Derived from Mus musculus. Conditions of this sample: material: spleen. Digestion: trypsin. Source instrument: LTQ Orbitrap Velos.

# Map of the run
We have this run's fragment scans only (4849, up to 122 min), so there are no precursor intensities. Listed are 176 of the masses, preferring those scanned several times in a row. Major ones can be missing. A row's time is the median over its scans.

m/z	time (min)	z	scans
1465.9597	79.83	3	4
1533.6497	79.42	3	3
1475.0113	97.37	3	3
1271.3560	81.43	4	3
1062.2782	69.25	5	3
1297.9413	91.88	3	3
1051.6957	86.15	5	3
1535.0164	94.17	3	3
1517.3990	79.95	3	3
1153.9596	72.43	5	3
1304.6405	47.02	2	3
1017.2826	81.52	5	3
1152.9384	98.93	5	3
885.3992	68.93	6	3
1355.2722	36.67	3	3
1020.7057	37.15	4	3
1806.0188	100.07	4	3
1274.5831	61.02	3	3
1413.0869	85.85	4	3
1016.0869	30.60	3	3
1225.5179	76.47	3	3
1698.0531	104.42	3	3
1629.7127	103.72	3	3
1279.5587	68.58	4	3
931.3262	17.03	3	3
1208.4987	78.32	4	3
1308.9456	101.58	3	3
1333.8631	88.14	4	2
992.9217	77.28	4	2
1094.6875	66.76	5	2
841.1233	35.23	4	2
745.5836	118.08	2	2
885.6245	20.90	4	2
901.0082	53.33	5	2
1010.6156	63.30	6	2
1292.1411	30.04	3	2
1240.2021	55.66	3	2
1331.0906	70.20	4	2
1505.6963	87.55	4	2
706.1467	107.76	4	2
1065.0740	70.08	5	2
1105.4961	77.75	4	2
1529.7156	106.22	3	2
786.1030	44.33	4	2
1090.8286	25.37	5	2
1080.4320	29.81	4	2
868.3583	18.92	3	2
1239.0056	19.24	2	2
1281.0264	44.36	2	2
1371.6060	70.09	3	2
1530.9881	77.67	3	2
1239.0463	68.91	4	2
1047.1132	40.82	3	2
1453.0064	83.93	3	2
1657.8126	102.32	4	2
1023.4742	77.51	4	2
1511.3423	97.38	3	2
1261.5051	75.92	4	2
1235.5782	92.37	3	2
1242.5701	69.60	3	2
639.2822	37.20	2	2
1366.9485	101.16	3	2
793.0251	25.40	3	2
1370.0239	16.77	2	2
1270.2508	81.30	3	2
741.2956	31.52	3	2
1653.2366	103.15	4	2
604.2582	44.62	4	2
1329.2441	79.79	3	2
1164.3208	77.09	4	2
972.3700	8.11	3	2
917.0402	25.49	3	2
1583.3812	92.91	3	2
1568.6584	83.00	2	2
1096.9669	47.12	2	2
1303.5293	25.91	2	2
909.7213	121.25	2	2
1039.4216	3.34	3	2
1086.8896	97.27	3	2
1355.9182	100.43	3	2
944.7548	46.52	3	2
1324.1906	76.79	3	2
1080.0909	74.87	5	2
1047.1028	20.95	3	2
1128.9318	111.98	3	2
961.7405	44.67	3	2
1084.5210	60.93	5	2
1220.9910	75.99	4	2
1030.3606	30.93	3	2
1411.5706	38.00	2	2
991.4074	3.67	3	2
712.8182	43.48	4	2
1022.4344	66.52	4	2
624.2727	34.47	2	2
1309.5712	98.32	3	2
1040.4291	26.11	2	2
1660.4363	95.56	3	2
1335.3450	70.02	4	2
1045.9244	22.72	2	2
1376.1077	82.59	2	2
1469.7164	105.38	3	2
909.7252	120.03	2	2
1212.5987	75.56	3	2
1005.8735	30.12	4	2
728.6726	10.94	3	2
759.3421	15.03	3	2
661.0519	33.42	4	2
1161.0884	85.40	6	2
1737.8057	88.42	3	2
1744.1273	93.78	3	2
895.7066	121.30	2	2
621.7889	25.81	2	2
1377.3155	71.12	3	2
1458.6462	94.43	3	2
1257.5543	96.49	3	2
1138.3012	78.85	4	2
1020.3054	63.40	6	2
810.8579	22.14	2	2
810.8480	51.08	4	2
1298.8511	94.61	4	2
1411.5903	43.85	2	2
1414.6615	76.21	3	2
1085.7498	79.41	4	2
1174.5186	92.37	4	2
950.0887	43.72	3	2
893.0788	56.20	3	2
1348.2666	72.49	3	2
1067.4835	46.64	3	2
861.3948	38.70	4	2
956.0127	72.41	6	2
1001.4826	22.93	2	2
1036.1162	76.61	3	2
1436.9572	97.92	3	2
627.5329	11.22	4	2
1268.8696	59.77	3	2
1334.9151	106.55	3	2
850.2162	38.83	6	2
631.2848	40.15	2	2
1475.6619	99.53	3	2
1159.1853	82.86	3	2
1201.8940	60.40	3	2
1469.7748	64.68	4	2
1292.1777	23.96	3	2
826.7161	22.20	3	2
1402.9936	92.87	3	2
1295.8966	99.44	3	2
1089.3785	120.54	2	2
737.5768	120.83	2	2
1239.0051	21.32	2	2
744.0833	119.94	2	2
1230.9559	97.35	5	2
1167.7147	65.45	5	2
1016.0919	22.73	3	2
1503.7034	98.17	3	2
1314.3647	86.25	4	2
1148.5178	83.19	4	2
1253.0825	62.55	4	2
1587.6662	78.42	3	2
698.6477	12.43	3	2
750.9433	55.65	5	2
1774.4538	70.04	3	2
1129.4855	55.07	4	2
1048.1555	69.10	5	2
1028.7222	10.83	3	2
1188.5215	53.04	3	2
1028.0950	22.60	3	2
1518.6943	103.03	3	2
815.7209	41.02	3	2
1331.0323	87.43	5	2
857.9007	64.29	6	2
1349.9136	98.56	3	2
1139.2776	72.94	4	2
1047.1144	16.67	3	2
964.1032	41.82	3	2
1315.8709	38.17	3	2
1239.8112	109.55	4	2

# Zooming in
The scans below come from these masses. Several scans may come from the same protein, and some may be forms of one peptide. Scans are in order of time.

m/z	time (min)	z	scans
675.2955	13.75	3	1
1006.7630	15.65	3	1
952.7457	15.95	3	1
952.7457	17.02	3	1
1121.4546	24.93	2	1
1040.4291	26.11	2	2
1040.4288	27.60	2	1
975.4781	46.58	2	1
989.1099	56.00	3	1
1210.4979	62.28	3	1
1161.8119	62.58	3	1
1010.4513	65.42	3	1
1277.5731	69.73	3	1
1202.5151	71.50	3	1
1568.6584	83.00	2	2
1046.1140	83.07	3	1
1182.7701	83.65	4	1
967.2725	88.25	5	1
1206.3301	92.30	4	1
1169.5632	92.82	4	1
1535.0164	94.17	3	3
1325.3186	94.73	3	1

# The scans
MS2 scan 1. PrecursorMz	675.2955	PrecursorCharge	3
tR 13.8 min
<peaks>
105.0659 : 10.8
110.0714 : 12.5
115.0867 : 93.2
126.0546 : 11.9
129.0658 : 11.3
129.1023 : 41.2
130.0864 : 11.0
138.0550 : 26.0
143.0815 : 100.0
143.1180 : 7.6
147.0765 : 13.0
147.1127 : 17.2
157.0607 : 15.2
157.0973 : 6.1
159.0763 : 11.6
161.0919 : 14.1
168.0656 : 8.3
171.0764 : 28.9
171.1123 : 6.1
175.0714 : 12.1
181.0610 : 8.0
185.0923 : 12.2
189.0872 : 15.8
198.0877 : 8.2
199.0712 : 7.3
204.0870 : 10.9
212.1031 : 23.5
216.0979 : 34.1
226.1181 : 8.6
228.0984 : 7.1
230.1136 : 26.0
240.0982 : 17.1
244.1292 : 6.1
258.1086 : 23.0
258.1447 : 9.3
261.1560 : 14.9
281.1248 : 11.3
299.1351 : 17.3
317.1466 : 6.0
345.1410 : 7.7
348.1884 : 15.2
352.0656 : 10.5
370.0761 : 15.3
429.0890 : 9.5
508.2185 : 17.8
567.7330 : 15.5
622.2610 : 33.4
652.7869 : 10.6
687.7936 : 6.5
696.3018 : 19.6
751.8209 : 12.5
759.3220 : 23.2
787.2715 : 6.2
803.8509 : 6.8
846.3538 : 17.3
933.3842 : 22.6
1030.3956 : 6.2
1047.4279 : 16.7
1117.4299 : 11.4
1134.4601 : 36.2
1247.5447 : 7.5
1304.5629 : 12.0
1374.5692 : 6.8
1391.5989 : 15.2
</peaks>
Top hit: AASSTSQSGLSNSSHNC[Carbamidomethyl]SNK
Estimated probability: 99%
Source protein: Hyccin (Hycc1, Q6P9N1)
Fragment assignments: 110.07 [imm. H]; 115.09 [a2]; 129.10 [y1-H2O]; 130.09 [y1-NH3]; 143.08 [b2]; 143.12 [internal GL-CO]; 147.08 [internal SS-CO]; 147.11 [y1]; 157.06 [internal SS-H2O]; 159.08 [internal AS]; 161.09 [internal ST-CO]; 171.08 [internal ST-H2O]; 171.11 [internal GL]; 175.07 [internal SS]; 189.09 [internal ST]; 198.09 [internal SQ-H2O]; 212.10 [b3-H2O]; 216.10 [internal SQ]; 230.11 [b3]; 244.13 [y2-NH3]; 258.14 [internal SGL]; 261.16 [y2]; 299.14 [b4-H2O]; 317.15 [b4]; 348.19 [y3]; 508.22 [y4]; 567.73 [y10^2]; 622.26 [y5]; 652.79 [y12^2]; 687.79 [y13-NH3^2]; 696.30 [y13^2]; 751.82 [y14-NH3^2]; 759.32 [y6]; 803.85 [y15^2]; 846.35 [y7]; 933.38 [y8]; 1030.40 [y9-NH3]; 1047.43 [y9]; 1117.43 [y10-NH3]; 1134.46 [y10]; 1247.54 [y11]; 1304.56 [y12]; 1374.57 [y13-NH3]; 1391.60 [y13]

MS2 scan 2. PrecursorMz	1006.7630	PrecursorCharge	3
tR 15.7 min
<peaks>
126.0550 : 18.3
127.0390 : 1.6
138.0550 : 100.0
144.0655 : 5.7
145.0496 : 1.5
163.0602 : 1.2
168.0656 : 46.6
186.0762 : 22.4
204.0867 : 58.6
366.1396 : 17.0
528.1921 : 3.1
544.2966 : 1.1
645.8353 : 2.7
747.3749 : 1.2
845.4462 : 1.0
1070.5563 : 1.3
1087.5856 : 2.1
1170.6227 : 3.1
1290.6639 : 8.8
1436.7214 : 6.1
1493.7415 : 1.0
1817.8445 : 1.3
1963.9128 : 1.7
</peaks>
Top hit: no confident match

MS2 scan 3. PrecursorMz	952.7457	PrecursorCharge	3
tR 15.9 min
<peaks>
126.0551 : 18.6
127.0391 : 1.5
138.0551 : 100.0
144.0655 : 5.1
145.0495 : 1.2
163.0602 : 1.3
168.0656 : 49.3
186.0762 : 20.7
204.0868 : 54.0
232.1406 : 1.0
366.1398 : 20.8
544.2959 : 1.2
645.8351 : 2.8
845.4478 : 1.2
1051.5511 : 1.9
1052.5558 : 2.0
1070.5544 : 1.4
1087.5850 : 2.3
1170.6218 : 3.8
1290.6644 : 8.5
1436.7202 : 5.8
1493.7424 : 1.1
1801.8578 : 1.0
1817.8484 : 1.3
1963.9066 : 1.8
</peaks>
Top hit: KN[Glycan:HexNAc4Hex5Fuc1]GSLVQEGR
Estimated probability: 90%
Source protein: B-cell receptor CD22 (Cd22, P35329)
Fragment assignments: 138.06 [ox HexNAc fragment]; 144.07 [ox HexNAc fragment]; 168.07 [ox HexNAc-2H2O]; 186.08 [ox HexNAc-H2O]; 204.09 [ox HexNAc]; 232.14 [y2]; 366.14 [ox HexHexNAc]; 544.30 [Y0^2]; 645.84 [Y1^2]; 845.45 [y8]; 1087.59 [Y0]; 1290.66 [Y1]; 1436.72 [Y1+Fuc]; 1493.74 [Y2]; 1817.85 [Y4]

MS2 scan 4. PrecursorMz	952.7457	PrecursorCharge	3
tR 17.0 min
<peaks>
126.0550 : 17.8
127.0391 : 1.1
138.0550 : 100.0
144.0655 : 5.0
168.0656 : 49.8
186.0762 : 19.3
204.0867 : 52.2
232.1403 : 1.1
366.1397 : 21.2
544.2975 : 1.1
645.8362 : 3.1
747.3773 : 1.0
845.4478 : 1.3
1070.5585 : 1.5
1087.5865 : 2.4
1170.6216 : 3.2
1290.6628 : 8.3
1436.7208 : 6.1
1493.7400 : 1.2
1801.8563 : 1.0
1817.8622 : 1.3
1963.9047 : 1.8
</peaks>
Top hit: KN[Glycan:HexNAc4Hex5Fuc1]GSLVQEGR
Estimated probability: 90%
Source protein: B-cell receptor CD22 (Cd22, P35329)
Fragment assignments: 138.06 [ox HexNAc fragment]; 144.07 [ox HexNAc fragment]; 168.07 [ox HexNAc-2H2O]; 186.08 [ox HexNAc-H2O]; 204.09 [ox HexNAc]; 232.14 [y2]; 366.14 [ox HexHexNAc]; 544.30 [Y0^2]; 645.84 [Y1^2]; 747.38 [Y2^2]; 845.45 [y8]; 1087.59 [Y0]; 1290.66 [Y1]; 1436.72 [Y1+Fuc]; 1493.74 [Y2]; 1817.86 [Y4]

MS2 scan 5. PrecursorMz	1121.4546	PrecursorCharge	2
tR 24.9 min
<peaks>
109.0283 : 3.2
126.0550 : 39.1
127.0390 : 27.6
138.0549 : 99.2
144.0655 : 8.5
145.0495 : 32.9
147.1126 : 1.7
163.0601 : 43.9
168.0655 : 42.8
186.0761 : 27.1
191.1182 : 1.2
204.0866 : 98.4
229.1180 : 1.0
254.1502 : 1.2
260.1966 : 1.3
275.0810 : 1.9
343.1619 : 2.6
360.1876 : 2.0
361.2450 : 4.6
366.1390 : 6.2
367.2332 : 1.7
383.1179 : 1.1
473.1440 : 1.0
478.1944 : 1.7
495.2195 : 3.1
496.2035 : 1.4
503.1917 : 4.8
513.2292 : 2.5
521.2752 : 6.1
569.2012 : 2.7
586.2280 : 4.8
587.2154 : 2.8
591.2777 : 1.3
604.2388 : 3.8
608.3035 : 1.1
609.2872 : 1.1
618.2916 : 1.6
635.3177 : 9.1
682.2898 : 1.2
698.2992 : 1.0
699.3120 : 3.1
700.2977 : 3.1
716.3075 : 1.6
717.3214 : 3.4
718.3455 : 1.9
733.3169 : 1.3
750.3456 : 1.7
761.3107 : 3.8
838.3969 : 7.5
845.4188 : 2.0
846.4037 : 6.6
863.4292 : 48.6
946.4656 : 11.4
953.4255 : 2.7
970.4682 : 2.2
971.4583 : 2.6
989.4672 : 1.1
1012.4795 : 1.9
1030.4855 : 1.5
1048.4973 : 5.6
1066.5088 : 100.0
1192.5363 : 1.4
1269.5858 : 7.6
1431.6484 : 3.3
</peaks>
Top hit: IDN[Glycan:HexNAc2Hex6]C[Carbamidomethyl]TLK
Estimated probability: 90%
Source protein: B-cell receptor CD22 (Cd22, P35329)
Fragment assignments: 138.05 [ox HexNAc fragment]; 144.07 [ox HexNAc fragment]; 147.11 [y1]; 168.07 [ox HexNAc-2H2O]; 186.08 [ox HexNAc-H2O]; 204.09 [ox HexNAc]; 229.12 [b2]; 260.20 [y2]; 275.08 [internal NC[Carbamidomethyl]]; 343.16 [b3]; 361.25 [y3]; 366.14 [ox HexHexNAc]; 503.19 [b4]; 521.28 [y4]; 586.23 [b5-H2O]; 587.22 [b5-NH3]; 604.24 [b5]; 618.29 [y5-NH3]; 635.32 [y5]; 699.31 [b6-H2O]; 700.30 [b6-NH3]; 717.32 [b6]; 733.32 [y6-NH3]; 750.35 [y6]; 863.43 [Y0]; 1066.51 [Y1]; 1269.59 [Y2]; 1431.65 [Y3]

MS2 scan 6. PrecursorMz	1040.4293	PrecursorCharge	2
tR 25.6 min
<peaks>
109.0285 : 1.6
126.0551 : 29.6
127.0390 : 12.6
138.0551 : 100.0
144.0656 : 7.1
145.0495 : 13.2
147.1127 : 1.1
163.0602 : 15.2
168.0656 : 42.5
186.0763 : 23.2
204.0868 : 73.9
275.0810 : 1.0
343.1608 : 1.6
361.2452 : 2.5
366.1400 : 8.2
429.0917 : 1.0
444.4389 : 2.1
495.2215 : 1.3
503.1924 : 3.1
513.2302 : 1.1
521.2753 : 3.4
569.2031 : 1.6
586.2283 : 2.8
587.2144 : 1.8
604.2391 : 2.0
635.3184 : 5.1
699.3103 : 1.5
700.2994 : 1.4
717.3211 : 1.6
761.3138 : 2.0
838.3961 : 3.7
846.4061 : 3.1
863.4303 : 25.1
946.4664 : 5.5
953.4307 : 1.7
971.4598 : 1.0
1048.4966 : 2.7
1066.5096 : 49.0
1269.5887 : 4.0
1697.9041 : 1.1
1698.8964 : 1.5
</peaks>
Top hit: IDN[Glycan:HexNAc2Hex5]C[Carbamidomethyl]TLK
Estimated probability: 90%
Source protein: B-cell receptor CD22 (Cd22, P35329)
Fragment assignments: 138.06 [ox HexNAc fragment]; 144.07 [ox HexNAc fragment]; 147.11 [y1]; 168.07 [ox HexNAc-2H2O]; 186.08 [ox HexNAc-H2O]; 204.09 [ox HexNAc]; 275.08 [internal NC[Carbamidomethyl]]; 343.16 [b3]; 361.25 [y3]; 366.14 [ox HexHexNAc]; 503.19 [b4]; 521.28 [y4]; 586.23 [b5-H2O]; 587.21 [b5-NH3]; 604.24 [b5]; 635.32 [y5]; 699.31 [b6-H2O]; 700.30 [b6-NH3]; 717.32 [b6]; 863.43 [Y0]; 1066.51 [Y1]; 1269.59 [Y2]

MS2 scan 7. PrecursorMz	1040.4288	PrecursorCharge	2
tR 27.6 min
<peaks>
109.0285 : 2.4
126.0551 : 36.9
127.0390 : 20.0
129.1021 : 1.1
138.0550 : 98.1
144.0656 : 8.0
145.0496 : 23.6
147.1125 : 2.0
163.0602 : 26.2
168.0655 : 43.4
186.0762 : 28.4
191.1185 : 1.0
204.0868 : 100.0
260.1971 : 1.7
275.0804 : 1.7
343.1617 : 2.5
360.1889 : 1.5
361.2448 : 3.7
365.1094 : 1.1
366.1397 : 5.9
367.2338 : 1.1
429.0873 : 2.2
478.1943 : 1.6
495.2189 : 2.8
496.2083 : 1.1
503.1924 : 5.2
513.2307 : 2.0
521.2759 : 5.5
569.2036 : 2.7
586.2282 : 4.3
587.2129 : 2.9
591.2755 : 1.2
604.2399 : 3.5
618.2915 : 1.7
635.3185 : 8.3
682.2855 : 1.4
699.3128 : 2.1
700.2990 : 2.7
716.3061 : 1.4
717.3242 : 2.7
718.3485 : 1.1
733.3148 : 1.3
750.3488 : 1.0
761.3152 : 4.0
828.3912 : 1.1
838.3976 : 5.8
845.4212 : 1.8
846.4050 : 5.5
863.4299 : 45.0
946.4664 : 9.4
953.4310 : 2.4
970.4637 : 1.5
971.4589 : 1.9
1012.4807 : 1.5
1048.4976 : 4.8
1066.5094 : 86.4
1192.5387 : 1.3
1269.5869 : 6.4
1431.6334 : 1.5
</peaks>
Top hit: IDN[Glycan:HexNAc2Hex5]C[Carbamidomethyl]TLK
Estimated probability: 90%
Source protein: B-cell receptor CD22 (Cd22, P35329)
Fragment assignments: 129.10 [y1-H2O]; 138.06 [ox HexNAc fragment]; 144.07 [ox HexNAc fragment]; 147.11 [y1]; 168.07 [ox HexNAc-2H2O]; 186.08 [ox HexNAc-H2O]; 204.09 [ox HexNAc]; 260.20 [y2]; 275.08 [internal NC[Carbamidomethyl]]; 343.16 [b3]; 361.24 [y3]; 366.14 [ox HexHexNAc]; 503.19 [b4]; 521.28 [y4]; 586.23 [b5-H2O]; 587.21 [b5-NH3]; 604.24 [b5]; 618.29 [y5-NH3]; 635.32 [y5]; 699.31 [b6-H2O]; 700.30 [b6-NH3]; 717.32 [b6]; 733.31 [y6-NH3]; 750.35 [y6]; 863.43 [Y0]; 1066.51 [Y1]; 1269.59 [Y2]; 1431.63 [Y3]

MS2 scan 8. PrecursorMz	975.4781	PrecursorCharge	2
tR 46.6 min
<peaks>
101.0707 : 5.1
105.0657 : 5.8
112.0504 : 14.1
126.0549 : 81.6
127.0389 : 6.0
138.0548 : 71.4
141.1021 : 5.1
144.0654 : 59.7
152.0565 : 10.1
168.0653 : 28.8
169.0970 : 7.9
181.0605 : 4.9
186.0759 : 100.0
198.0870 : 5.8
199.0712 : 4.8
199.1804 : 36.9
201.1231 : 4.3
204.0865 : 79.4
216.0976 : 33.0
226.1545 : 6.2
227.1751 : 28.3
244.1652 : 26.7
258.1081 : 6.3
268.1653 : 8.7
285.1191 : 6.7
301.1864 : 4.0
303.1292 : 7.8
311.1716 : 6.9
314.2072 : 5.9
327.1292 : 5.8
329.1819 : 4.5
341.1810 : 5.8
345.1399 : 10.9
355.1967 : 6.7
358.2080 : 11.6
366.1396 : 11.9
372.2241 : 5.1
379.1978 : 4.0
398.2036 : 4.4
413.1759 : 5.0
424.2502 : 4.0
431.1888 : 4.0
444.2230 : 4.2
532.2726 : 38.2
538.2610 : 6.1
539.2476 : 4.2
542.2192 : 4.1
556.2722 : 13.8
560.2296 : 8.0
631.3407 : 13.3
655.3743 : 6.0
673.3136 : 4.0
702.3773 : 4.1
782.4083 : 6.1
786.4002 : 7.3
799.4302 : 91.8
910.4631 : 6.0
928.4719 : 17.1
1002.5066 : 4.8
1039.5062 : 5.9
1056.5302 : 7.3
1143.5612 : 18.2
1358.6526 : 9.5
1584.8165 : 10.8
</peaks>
Top hit: ILSQSQEPAVSSNPK with O-linked sugar of composition HexNAc1Hex1 (+365.132 Da); the site is not settled
Estimated probability: 90%
Source protein: Protein GPR107 (Gpr107, Q8BUV8)
Fragment assignments: 101.07 [imm. Q]; 138.05 [ox HexNAc fragment]; 141.10 [internal PA-CO]; 144.07 [ox HexNAc fragment]; 168.07 [ox HexNAc-2H2O]; 169.10 [internal PA]; 186.08 [ox HexNAc-H2O]; 198.09 [internal SQ-H2O]; 199.18 [a2]; 201.12 [internal LS]; 204.09 [ox HexNAc]; 216.10 [internal SQ]; 226.15 [y2-H2O]; 227.18 [b2]; 244.17 [y2]; 258.11 [internal QE]; 268.17 [internal PAV]; 285.12 [internal SQS-H2O]; 303.13 [internal SQS]; 311.17 [internal LSQ-H2O]; 314.21 [b3]; 327.13 [internal SQE-H2O]; 329.18 [internal LSQ]; 341.18 [y3-NH3]; 345.14 [internal SQE]; 355.20 [internal PAVS]; 358.21 [y3]; 366.14 [ox HexHexNAc]; 424.25 [b4-H2O]; 431.19 [internal SQSQ]; 532.27 [y5]; 556.27 [internal PAVSSN]; 631.34 [y6]; 702.38 [y7]; 782.41 [y8-NH3]; 786.40 [b7]; 799.43 [y8]; 910.46 [y9-H2O]; 928.47 [y9]; 1039.51 [y10-NH3]; 1056.53 [y10]; 1143.56 [y11]; 1358.65 [y13]; 1584.82 [Y0]

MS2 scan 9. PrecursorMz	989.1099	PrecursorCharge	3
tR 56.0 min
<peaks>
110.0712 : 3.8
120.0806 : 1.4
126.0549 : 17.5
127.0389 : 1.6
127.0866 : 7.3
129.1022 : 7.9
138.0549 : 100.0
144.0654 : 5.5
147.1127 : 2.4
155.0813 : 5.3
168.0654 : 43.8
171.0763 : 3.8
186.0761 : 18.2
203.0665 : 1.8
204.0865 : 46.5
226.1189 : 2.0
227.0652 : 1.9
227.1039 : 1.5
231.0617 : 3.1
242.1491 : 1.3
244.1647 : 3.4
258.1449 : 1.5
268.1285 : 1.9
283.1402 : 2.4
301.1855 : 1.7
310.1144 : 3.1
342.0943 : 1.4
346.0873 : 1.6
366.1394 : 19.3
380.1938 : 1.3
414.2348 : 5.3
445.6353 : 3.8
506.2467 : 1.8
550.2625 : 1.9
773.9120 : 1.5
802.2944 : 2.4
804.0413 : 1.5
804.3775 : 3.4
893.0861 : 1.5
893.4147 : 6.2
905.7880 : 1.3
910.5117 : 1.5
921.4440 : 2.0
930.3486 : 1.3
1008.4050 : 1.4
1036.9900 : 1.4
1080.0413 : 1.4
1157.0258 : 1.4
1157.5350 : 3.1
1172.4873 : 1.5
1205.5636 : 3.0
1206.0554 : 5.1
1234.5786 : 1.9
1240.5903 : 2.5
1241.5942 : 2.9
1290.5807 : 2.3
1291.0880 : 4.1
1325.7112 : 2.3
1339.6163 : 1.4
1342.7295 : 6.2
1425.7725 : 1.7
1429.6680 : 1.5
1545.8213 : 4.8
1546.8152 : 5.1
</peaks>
Top hit: none found

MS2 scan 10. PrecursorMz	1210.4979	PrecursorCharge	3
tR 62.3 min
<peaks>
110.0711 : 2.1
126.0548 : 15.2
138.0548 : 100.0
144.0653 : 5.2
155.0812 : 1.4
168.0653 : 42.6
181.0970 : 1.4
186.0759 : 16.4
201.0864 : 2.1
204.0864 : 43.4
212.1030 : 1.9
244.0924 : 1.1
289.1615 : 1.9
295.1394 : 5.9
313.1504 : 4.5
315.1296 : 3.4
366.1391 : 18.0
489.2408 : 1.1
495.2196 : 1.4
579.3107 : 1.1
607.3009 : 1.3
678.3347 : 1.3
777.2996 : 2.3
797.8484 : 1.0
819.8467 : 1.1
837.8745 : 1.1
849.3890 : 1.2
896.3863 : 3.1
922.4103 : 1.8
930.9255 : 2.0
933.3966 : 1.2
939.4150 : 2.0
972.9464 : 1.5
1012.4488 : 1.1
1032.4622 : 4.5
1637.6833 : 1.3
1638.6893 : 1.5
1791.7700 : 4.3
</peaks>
Top hit: VSPWHAGNYSC[Carbamidomethyl]LAENR with an N-glycan of about 1769 Da, composition not settled
Estimated probability: 90%
Source protein: B-cell receptor CD22 (Cd22, P35329)
Fragment assignments: 110.07 [imm. H]; 138.05 [ox HexNAc fragment]; 144.07 [ox HexNAc fragment]; 168.07 [ox HexNAc-2H2O]; 186.08 [ox HexNAc-H2O]; 201.09 [internal AE]; 204.09 [ox HexNAc]; 244.09 [internal EN]; 289.16 [y2]; 315.13 [internal AEN]; 366.14 [ox HexHexNAc]; 489.24 [y4]; 607.30 [b5]; 678.33 [b6]; 837.87 [y14^2]; 930.93 [Y0^2]; 1032.46 [Y1^2]

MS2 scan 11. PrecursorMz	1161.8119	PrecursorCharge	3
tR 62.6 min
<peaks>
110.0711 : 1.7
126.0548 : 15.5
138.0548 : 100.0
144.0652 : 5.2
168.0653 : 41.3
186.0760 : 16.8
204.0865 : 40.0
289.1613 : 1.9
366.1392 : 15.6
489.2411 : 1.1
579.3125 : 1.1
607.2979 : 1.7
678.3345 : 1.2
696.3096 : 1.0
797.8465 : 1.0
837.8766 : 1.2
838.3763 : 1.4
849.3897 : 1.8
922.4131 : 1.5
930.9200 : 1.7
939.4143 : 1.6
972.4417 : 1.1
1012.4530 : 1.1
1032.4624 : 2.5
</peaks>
Top hit: VSPWHAGN[Glycan:HexNAc4Hex5]YSC[Carbamidomethyl]LAENR
Estimated probability: 90%
Source protein: B-cell receptor CD22 (Cd22, P35329)
Fragment assignments: 110.07 [imm. H]; 138.05 [ox HexNAc fragment]; 144.07 [ox HexNAc fragment]; 168.07 [ox HexNAc-2H2O]; 186.08 [ox HexNAc-H2O]; 204.09 [ox HexNAc]; 289.16 [y2]; 366.14 [ox HexHexNAc]; 489.24 [y4]; 607.30 [b5]; 678.33 [b6]; 696.31 [y12^2]; 837.88 [y14^2]; 838.38 [y14^2 iso1]; 930.92 [Y0^2]; 1012.45 [b9]; 1032.46 [Y1^2]

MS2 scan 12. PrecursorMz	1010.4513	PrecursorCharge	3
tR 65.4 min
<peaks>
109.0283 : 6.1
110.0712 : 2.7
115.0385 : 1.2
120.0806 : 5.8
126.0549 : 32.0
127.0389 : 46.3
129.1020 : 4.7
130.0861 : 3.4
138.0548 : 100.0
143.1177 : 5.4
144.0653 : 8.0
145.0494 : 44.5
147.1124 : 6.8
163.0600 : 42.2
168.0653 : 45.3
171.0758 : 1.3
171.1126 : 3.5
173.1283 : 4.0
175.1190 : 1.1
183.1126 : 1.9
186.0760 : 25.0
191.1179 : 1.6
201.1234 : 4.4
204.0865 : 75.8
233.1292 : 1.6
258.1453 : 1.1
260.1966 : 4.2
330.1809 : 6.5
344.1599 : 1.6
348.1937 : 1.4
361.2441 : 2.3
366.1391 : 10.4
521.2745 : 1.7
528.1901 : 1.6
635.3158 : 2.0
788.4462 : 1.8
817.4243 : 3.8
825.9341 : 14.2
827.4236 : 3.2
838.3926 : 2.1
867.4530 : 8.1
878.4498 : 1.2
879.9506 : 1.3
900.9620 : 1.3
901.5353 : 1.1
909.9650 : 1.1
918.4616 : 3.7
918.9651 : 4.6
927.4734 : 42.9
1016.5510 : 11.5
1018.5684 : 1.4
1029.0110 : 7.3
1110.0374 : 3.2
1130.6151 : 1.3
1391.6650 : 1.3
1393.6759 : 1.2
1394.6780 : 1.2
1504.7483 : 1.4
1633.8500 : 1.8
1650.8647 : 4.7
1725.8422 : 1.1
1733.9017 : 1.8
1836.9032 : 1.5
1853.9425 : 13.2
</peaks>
Top hit: VTFLGNRIDN[Glycan:HexNAc2Hex6]C[Carbamidomethyl]TLK
Estimated probability: 90%
Source protein: B-cell receptor CD22 (Cd22, P35329)
Fragment assignments: 120.08 [imm. F]; 129.10 [y1-H2O]; 130.09 [y1-NH3]; 138.05 [ox HexNAc fragment]; 143.12 [internal LG-CO]; 144.07 [ox HexNAc fragment]; 147.11 [y1]; 168.07 [ox HexNAc-2H2O]; 171.11 [internal LG]; 173.13 [a2]; 183.11 [b2-H2O]; 186.08 [ox HexNAc-H2O]; 201.12 [b2]; 204.09 [ox HexNAc]; 260.20 [y2]; 330.18 [b3-H2O]; 348.19 [b3]; 361.24 [y3]; 366.14 [ox HexHexNAc]; 521.27 [y4]; 528.19 [ox Hex2HexNAc]; 635.32 [y5]; 788.45 [b7]; 825.93 [Y0^2]; 901.54 [b8]; 927.47 [Y1^2]; 1016.55 [b9]; 1029.01 [Y2^2]; 1110.04 [Y3^2]; 1391.67 [b12]; 1504.75 [b13]; 1650.86 [Y0]; 1853.94 [Y1]

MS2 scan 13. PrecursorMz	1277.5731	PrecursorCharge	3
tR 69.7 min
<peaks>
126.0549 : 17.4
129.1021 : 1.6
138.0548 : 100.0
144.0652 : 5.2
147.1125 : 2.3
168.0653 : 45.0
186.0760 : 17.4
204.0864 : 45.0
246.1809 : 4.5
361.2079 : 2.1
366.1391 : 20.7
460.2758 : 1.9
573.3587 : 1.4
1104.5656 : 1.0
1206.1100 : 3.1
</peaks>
Top hit: IN[Glycan:HexNAc4Hex5]VSYTGERPSSNMVIVDVK
Estimated probability: 90%
Source protein: Pregnancy zone protein (Pzp, Q61838)
Fragment assignments: 129.10 [y1-H2O]; 138.05 [ox HexNAc fragment]; 144.07 [ox HexNAc fragment]; 147.11 [y1]; 168.07 [ox HexNAc-2H2O]; 186.08 [ox HexNAc-H2O]; 204.09 [ox HexNAc]; 246.18 [y2]; 361.21 [y3]; 366.14 [ox HexHexNAc]; 460.28 [y4]; 573.36 [y5]; 1104.57 [Y0^2]; 1206.11 [Y1^2]

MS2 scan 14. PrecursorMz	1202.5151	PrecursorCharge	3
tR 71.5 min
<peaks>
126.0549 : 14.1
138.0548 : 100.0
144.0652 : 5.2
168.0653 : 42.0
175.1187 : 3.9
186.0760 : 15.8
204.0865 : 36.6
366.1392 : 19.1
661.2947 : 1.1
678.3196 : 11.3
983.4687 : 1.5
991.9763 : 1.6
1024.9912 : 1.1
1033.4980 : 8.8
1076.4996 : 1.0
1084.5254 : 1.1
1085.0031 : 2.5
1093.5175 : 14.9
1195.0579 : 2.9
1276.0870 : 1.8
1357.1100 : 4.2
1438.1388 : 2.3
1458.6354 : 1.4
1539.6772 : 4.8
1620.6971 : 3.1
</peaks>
Top hit: unknown

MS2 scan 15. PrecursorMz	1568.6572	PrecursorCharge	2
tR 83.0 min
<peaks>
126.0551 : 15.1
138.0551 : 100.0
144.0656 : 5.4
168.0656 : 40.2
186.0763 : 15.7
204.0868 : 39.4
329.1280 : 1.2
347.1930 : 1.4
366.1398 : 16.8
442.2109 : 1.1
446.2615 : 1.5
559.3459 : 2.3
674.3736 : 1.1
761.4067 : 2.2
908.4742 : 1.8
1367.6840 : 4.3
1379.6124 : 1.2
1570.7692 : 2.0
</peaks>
Top hit: NMTLFSDLVAEK plus an N-glycan near 1769 Da; its composition is open
Estimated probability: 90%
Source protein: Collagen alpha-2(VI) chain (Col6a2, Q02788)
Fragment assignments: 138.06 [ox HexNAc fragment]; 144.07 [ox HexNAc fragment]; 168.07 [ox HexNAc-2H2O]; 186.08 [ox HexNAc-H2O]; 204.09 [ox HexNAc]; 329.13 [b3-H2O]; 347.19 [y3]; 366.14 [ox HexHexNAc]; 442.21 [b4-H2O]; 446.26 [y4]; 559.35 [y5]; 674.37 [y6]; 761.41 [y7]; 908.47 [y8]; 1367.68 [Y0]; 1570.77 [Y1]

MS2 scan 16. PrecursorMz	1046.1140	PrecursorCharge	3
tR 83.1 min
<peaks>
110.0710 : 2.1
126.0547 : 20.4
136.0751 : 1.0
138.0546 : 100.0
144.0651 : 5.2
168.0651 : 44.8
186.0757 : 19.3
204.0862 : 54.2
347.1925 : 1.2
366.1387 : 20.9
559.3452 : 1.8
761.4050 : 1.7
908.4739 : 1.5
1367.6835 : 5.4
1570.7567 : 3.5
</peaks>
Top hit: NMTLFSDLVAEK carrying about 1769 Da of N-glycan of unsettled composition
Estimated probability: 90%
Source protein: Collagen alpha-2(VI) chain (Col6a2, Q02788)
Fragment assignments: 138.05 [ox HexNAc fragment]; 144.07 [ox HexNAc fragment]; 168.07 [ox HexNAc-2H2O]; 186.08 [ox HexNAc-H2O]; 204.09 [ox HexNAc]; 347.19 [y3]; 366.14 [ox HexHexNAc]; 559.35 [y5]; 761.41 [y7]; 908.47 [y8]; 1367.68 [Y0]; 1570.76 [Y1]

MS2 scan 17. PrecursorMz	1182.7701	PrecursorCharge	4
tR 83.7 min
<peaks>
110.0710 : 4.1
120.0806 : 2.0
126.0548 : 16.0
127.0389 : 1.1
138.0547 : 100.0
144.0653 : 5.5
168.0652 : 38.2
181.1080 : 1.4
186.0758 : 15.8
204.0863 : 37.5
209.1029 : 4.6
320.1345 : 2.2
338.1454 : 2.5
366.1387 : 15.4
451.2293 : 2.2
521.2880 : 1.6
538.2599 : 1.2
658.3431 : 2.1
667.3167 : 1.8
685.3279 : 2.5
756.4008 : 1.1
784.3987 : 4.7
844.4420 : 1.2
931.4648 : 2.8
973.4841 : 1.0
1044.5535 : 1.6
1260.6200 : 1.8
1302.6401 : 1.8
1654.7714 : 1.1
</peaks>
Top hit: no reliable match

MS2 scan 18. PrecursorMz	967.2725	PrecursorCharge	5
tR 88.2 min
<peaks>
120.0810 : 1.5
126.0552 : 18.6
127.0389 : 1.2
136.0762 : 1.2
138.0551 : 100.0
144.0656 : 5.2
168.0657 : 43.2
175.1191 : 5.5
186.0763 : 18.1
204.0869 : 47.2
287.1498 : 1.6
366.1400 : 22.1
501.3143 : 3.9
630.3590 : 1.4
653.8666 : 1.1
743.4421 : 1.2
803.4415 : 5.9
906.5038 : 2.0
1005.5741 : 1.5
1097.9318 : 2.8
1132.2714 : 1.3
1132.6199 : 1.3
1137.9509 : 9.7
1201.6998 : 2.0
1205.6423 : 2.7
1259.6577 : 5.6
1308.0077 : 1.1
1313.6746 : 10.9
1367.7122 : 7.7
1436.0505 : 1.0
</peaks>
Top hit: FRVVSVDISFRPLN[Glycan:HexNAc4Hex5]ETFPVVYIETPKR isolated at M+1
Estimated probability: 90%
Source protein: Pregnancy zone protein (Pzp, Q61838)
Fragment assignments: 120.08 [imm. F]; 136.08 [imm. Y]; 138.06 [ox HexNAc fragment]; 144.07 [ox HexNAc fragment]; 168.07 [ox HexNAc-2H2O]; 175.12 [y1]; 186.08 [ox HexNAc-H2O]; 204.09 [ox HexNAc]; 287.15 [b2-NH3]; 366.14 [ox HexHexNAc]; 501.31 [y4]; 630.36 [y5]; 653.87 [b11^2]; 743.44 [y6]; 803.44 [b7]; 906.50 [y7]; 1005.57 [y8]; 1132.62 [b10-H2O]; 1137.95 [Y1^3]; 1201.70 [y10]; 1205.64 [Y2^3]; 1259.66 [Y3^3]; 1313.67 [Y4^3]

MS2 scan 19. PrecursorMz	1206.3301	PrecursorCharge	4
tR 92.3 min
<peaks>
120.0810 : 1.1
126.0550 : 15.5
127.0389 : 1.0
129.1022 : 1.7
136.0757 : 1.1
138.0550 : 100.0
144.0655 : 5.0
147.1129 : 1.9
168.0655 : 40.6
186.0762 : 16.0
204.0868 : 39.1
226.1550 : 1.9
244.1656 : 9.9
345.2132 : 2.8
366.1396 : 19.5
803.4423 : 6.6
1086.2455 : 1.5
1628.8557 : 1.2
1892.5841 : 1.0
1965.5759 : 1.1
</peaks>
Top hit: unidentified

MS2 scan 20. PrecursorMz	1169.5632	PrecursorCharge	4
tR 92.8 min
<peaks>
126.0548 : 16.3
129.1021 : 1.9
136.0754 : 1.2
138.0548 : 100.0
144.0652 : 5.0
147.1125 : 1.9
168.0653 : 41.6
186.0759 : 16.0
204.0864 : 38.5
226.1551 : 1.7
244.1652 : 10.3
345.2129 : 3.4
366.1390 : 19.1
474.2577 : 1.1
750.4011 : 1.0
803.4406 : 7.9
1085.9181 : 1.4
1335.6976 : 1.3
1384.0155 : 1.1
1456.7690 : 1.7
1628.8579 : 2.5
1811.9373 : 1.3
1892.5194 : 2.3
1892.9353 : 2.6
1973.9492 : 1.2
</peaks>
Top hit: unassigned

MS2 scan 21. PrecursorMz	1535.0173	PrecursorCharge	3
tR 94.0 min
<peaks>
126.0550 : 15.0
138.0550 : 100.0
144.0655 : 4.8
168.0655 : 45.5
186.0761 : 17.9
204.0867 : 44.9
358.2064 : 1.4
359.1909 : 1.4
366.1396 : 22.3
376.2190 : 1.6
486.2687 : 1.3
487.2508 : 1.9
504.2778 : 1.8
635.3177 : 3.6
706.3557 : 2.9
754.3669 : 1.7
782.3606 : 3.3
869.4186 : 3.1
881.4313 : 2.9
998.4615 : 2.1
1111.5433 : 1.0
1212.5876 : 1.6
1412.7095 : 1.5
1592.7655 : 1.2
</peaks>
Top hit: unknown

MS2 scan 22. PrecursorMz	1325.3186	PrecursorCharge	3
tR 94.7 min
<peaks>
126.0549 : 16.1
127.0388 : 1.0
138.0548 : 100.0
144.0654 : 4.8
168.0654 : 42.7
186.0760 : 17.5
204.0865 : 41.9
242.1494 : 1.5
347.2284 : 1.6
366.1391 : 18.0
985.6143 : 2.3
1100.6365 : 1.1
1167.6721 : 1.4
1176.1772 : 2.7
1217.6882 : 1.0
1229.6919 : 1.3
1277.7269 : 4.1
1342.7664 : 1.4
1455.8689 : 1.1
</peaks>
Top hit: LGALN[Glycan:HexNAc4Hex5]NSLLLLEDRLQQLSLK
Estimated probability: 90%
Source protein: EMILIN-1 (Emilin1, Q99K41)
Fragment assignments: 138.05 [ox HexNAc fragment]; 144.07 [ox HexNAc fragment]; 168.07 [ox HexNAc-2H2O]; 186.08 [ox HexNAc-H2O]; 204.09 [ox HexNAc]; 242.15 [b3]; 347.23 [y3]; 366.14 [ox HexHexNAc]; 985.61 [y8]; 1100.64 [y9]; 1176.18 [Y0^2]; 1229.69 [y10]; 1277.73 [Y1^2]; 1342.77 [y11]

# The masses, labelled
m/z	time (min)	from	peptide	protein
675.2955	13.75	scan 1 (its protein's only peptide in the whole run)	AASSTSQSGLSNSSHNC[Carbamidomethyl]SNK	Hycc1 (rests on one peptide)
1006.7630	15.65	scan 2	unknown	-
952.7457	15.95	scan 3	KN[Glycan:HexNAc4Hex5Fuc1]GSLVQEGR	Cd22
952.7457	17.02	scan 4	KN[Glycan:HexNAc4Hex5Fuc1]GSLVQEGR	Cd22
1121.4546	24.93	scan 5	IDN[Glycan:HexNAc2Hex6]C[Carbamidomethyl]TLK	Cd22
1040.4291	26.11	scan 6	IDN[Glycan:HexNAc2Hex5]C[Carbamidomethyl]TLK	Cd22
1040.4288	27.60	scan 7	IDN[Glycan:HexNAc2Hex5]C[Carbamidomethyl]TLK	Cd22
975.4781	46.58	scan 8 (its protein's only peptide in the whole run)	ILSQSQEPAVSSNPK with O-linked sugar of composition HexNAc1Hex1 (+365.132 Da) (unlocalised)	Gpr107 (rests on one peptide)
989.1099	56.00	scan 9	unknown	-
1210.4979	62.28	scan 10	VSPWHAGNYSC[Carbamidomethyl]LAENR carrying about 1769 Da of N-glycan of unsettled composition	Cd22
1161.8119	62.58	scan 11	VSPWHAGN[Glycan:HexNAc4Hex5]YSC[Carbamidomethyl]LAENR	Cd22
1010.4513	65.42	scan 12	VTFLGNRIDN[Glycan:HexNAc2Hex6]C[Carbamidomethyl]TLK	Cd22
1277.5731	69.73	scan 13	IN[Glycan:HexNAc4Hex5]VSYTGERPSSNMVIVDVK	Pzp
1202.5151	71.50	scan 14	unknown	-
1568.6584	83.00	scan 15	NMTLFSDLVAEK, glycosylated (about 1769 Da of glycan, composition uncertain)	Col6a2
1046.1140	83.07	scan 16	NMTLFSDLVAEK with an N-glycan of about 1769 Da, composition not settled	Col6a2
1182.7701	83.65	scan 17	unknown	-
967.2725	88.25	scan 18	FRVVSVDISFRPLN[Glycan:HexNAc4Hex5]ETFPVVYIETPKR isolated at M+1	Pzp
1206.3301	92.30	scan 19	unknown	-
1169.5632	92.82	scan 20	unknown	-
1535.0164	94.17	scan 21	unknown	-
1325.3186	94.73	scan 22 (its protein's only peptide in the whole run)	LGALN[Glycan:HexNAc4Hex5]NSLLLLEDRLQQLSLK	Emilin1 (rests on one peptide)

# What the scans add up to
- Scans 3, 4, 5, 6, 7, 10, 11 and 12: 4 peptides of B-cell receptor CD22 (Cd22, P35329). These scans cover residues 102-115, 407-422 and 566-575 of its 868 residues.
- Scans 13 and 18: 2 peptides of Pregnancy zone protein (Pzp, Q61838). These scans cover residues 144-170 and 1384-1403 of its 1495 residues.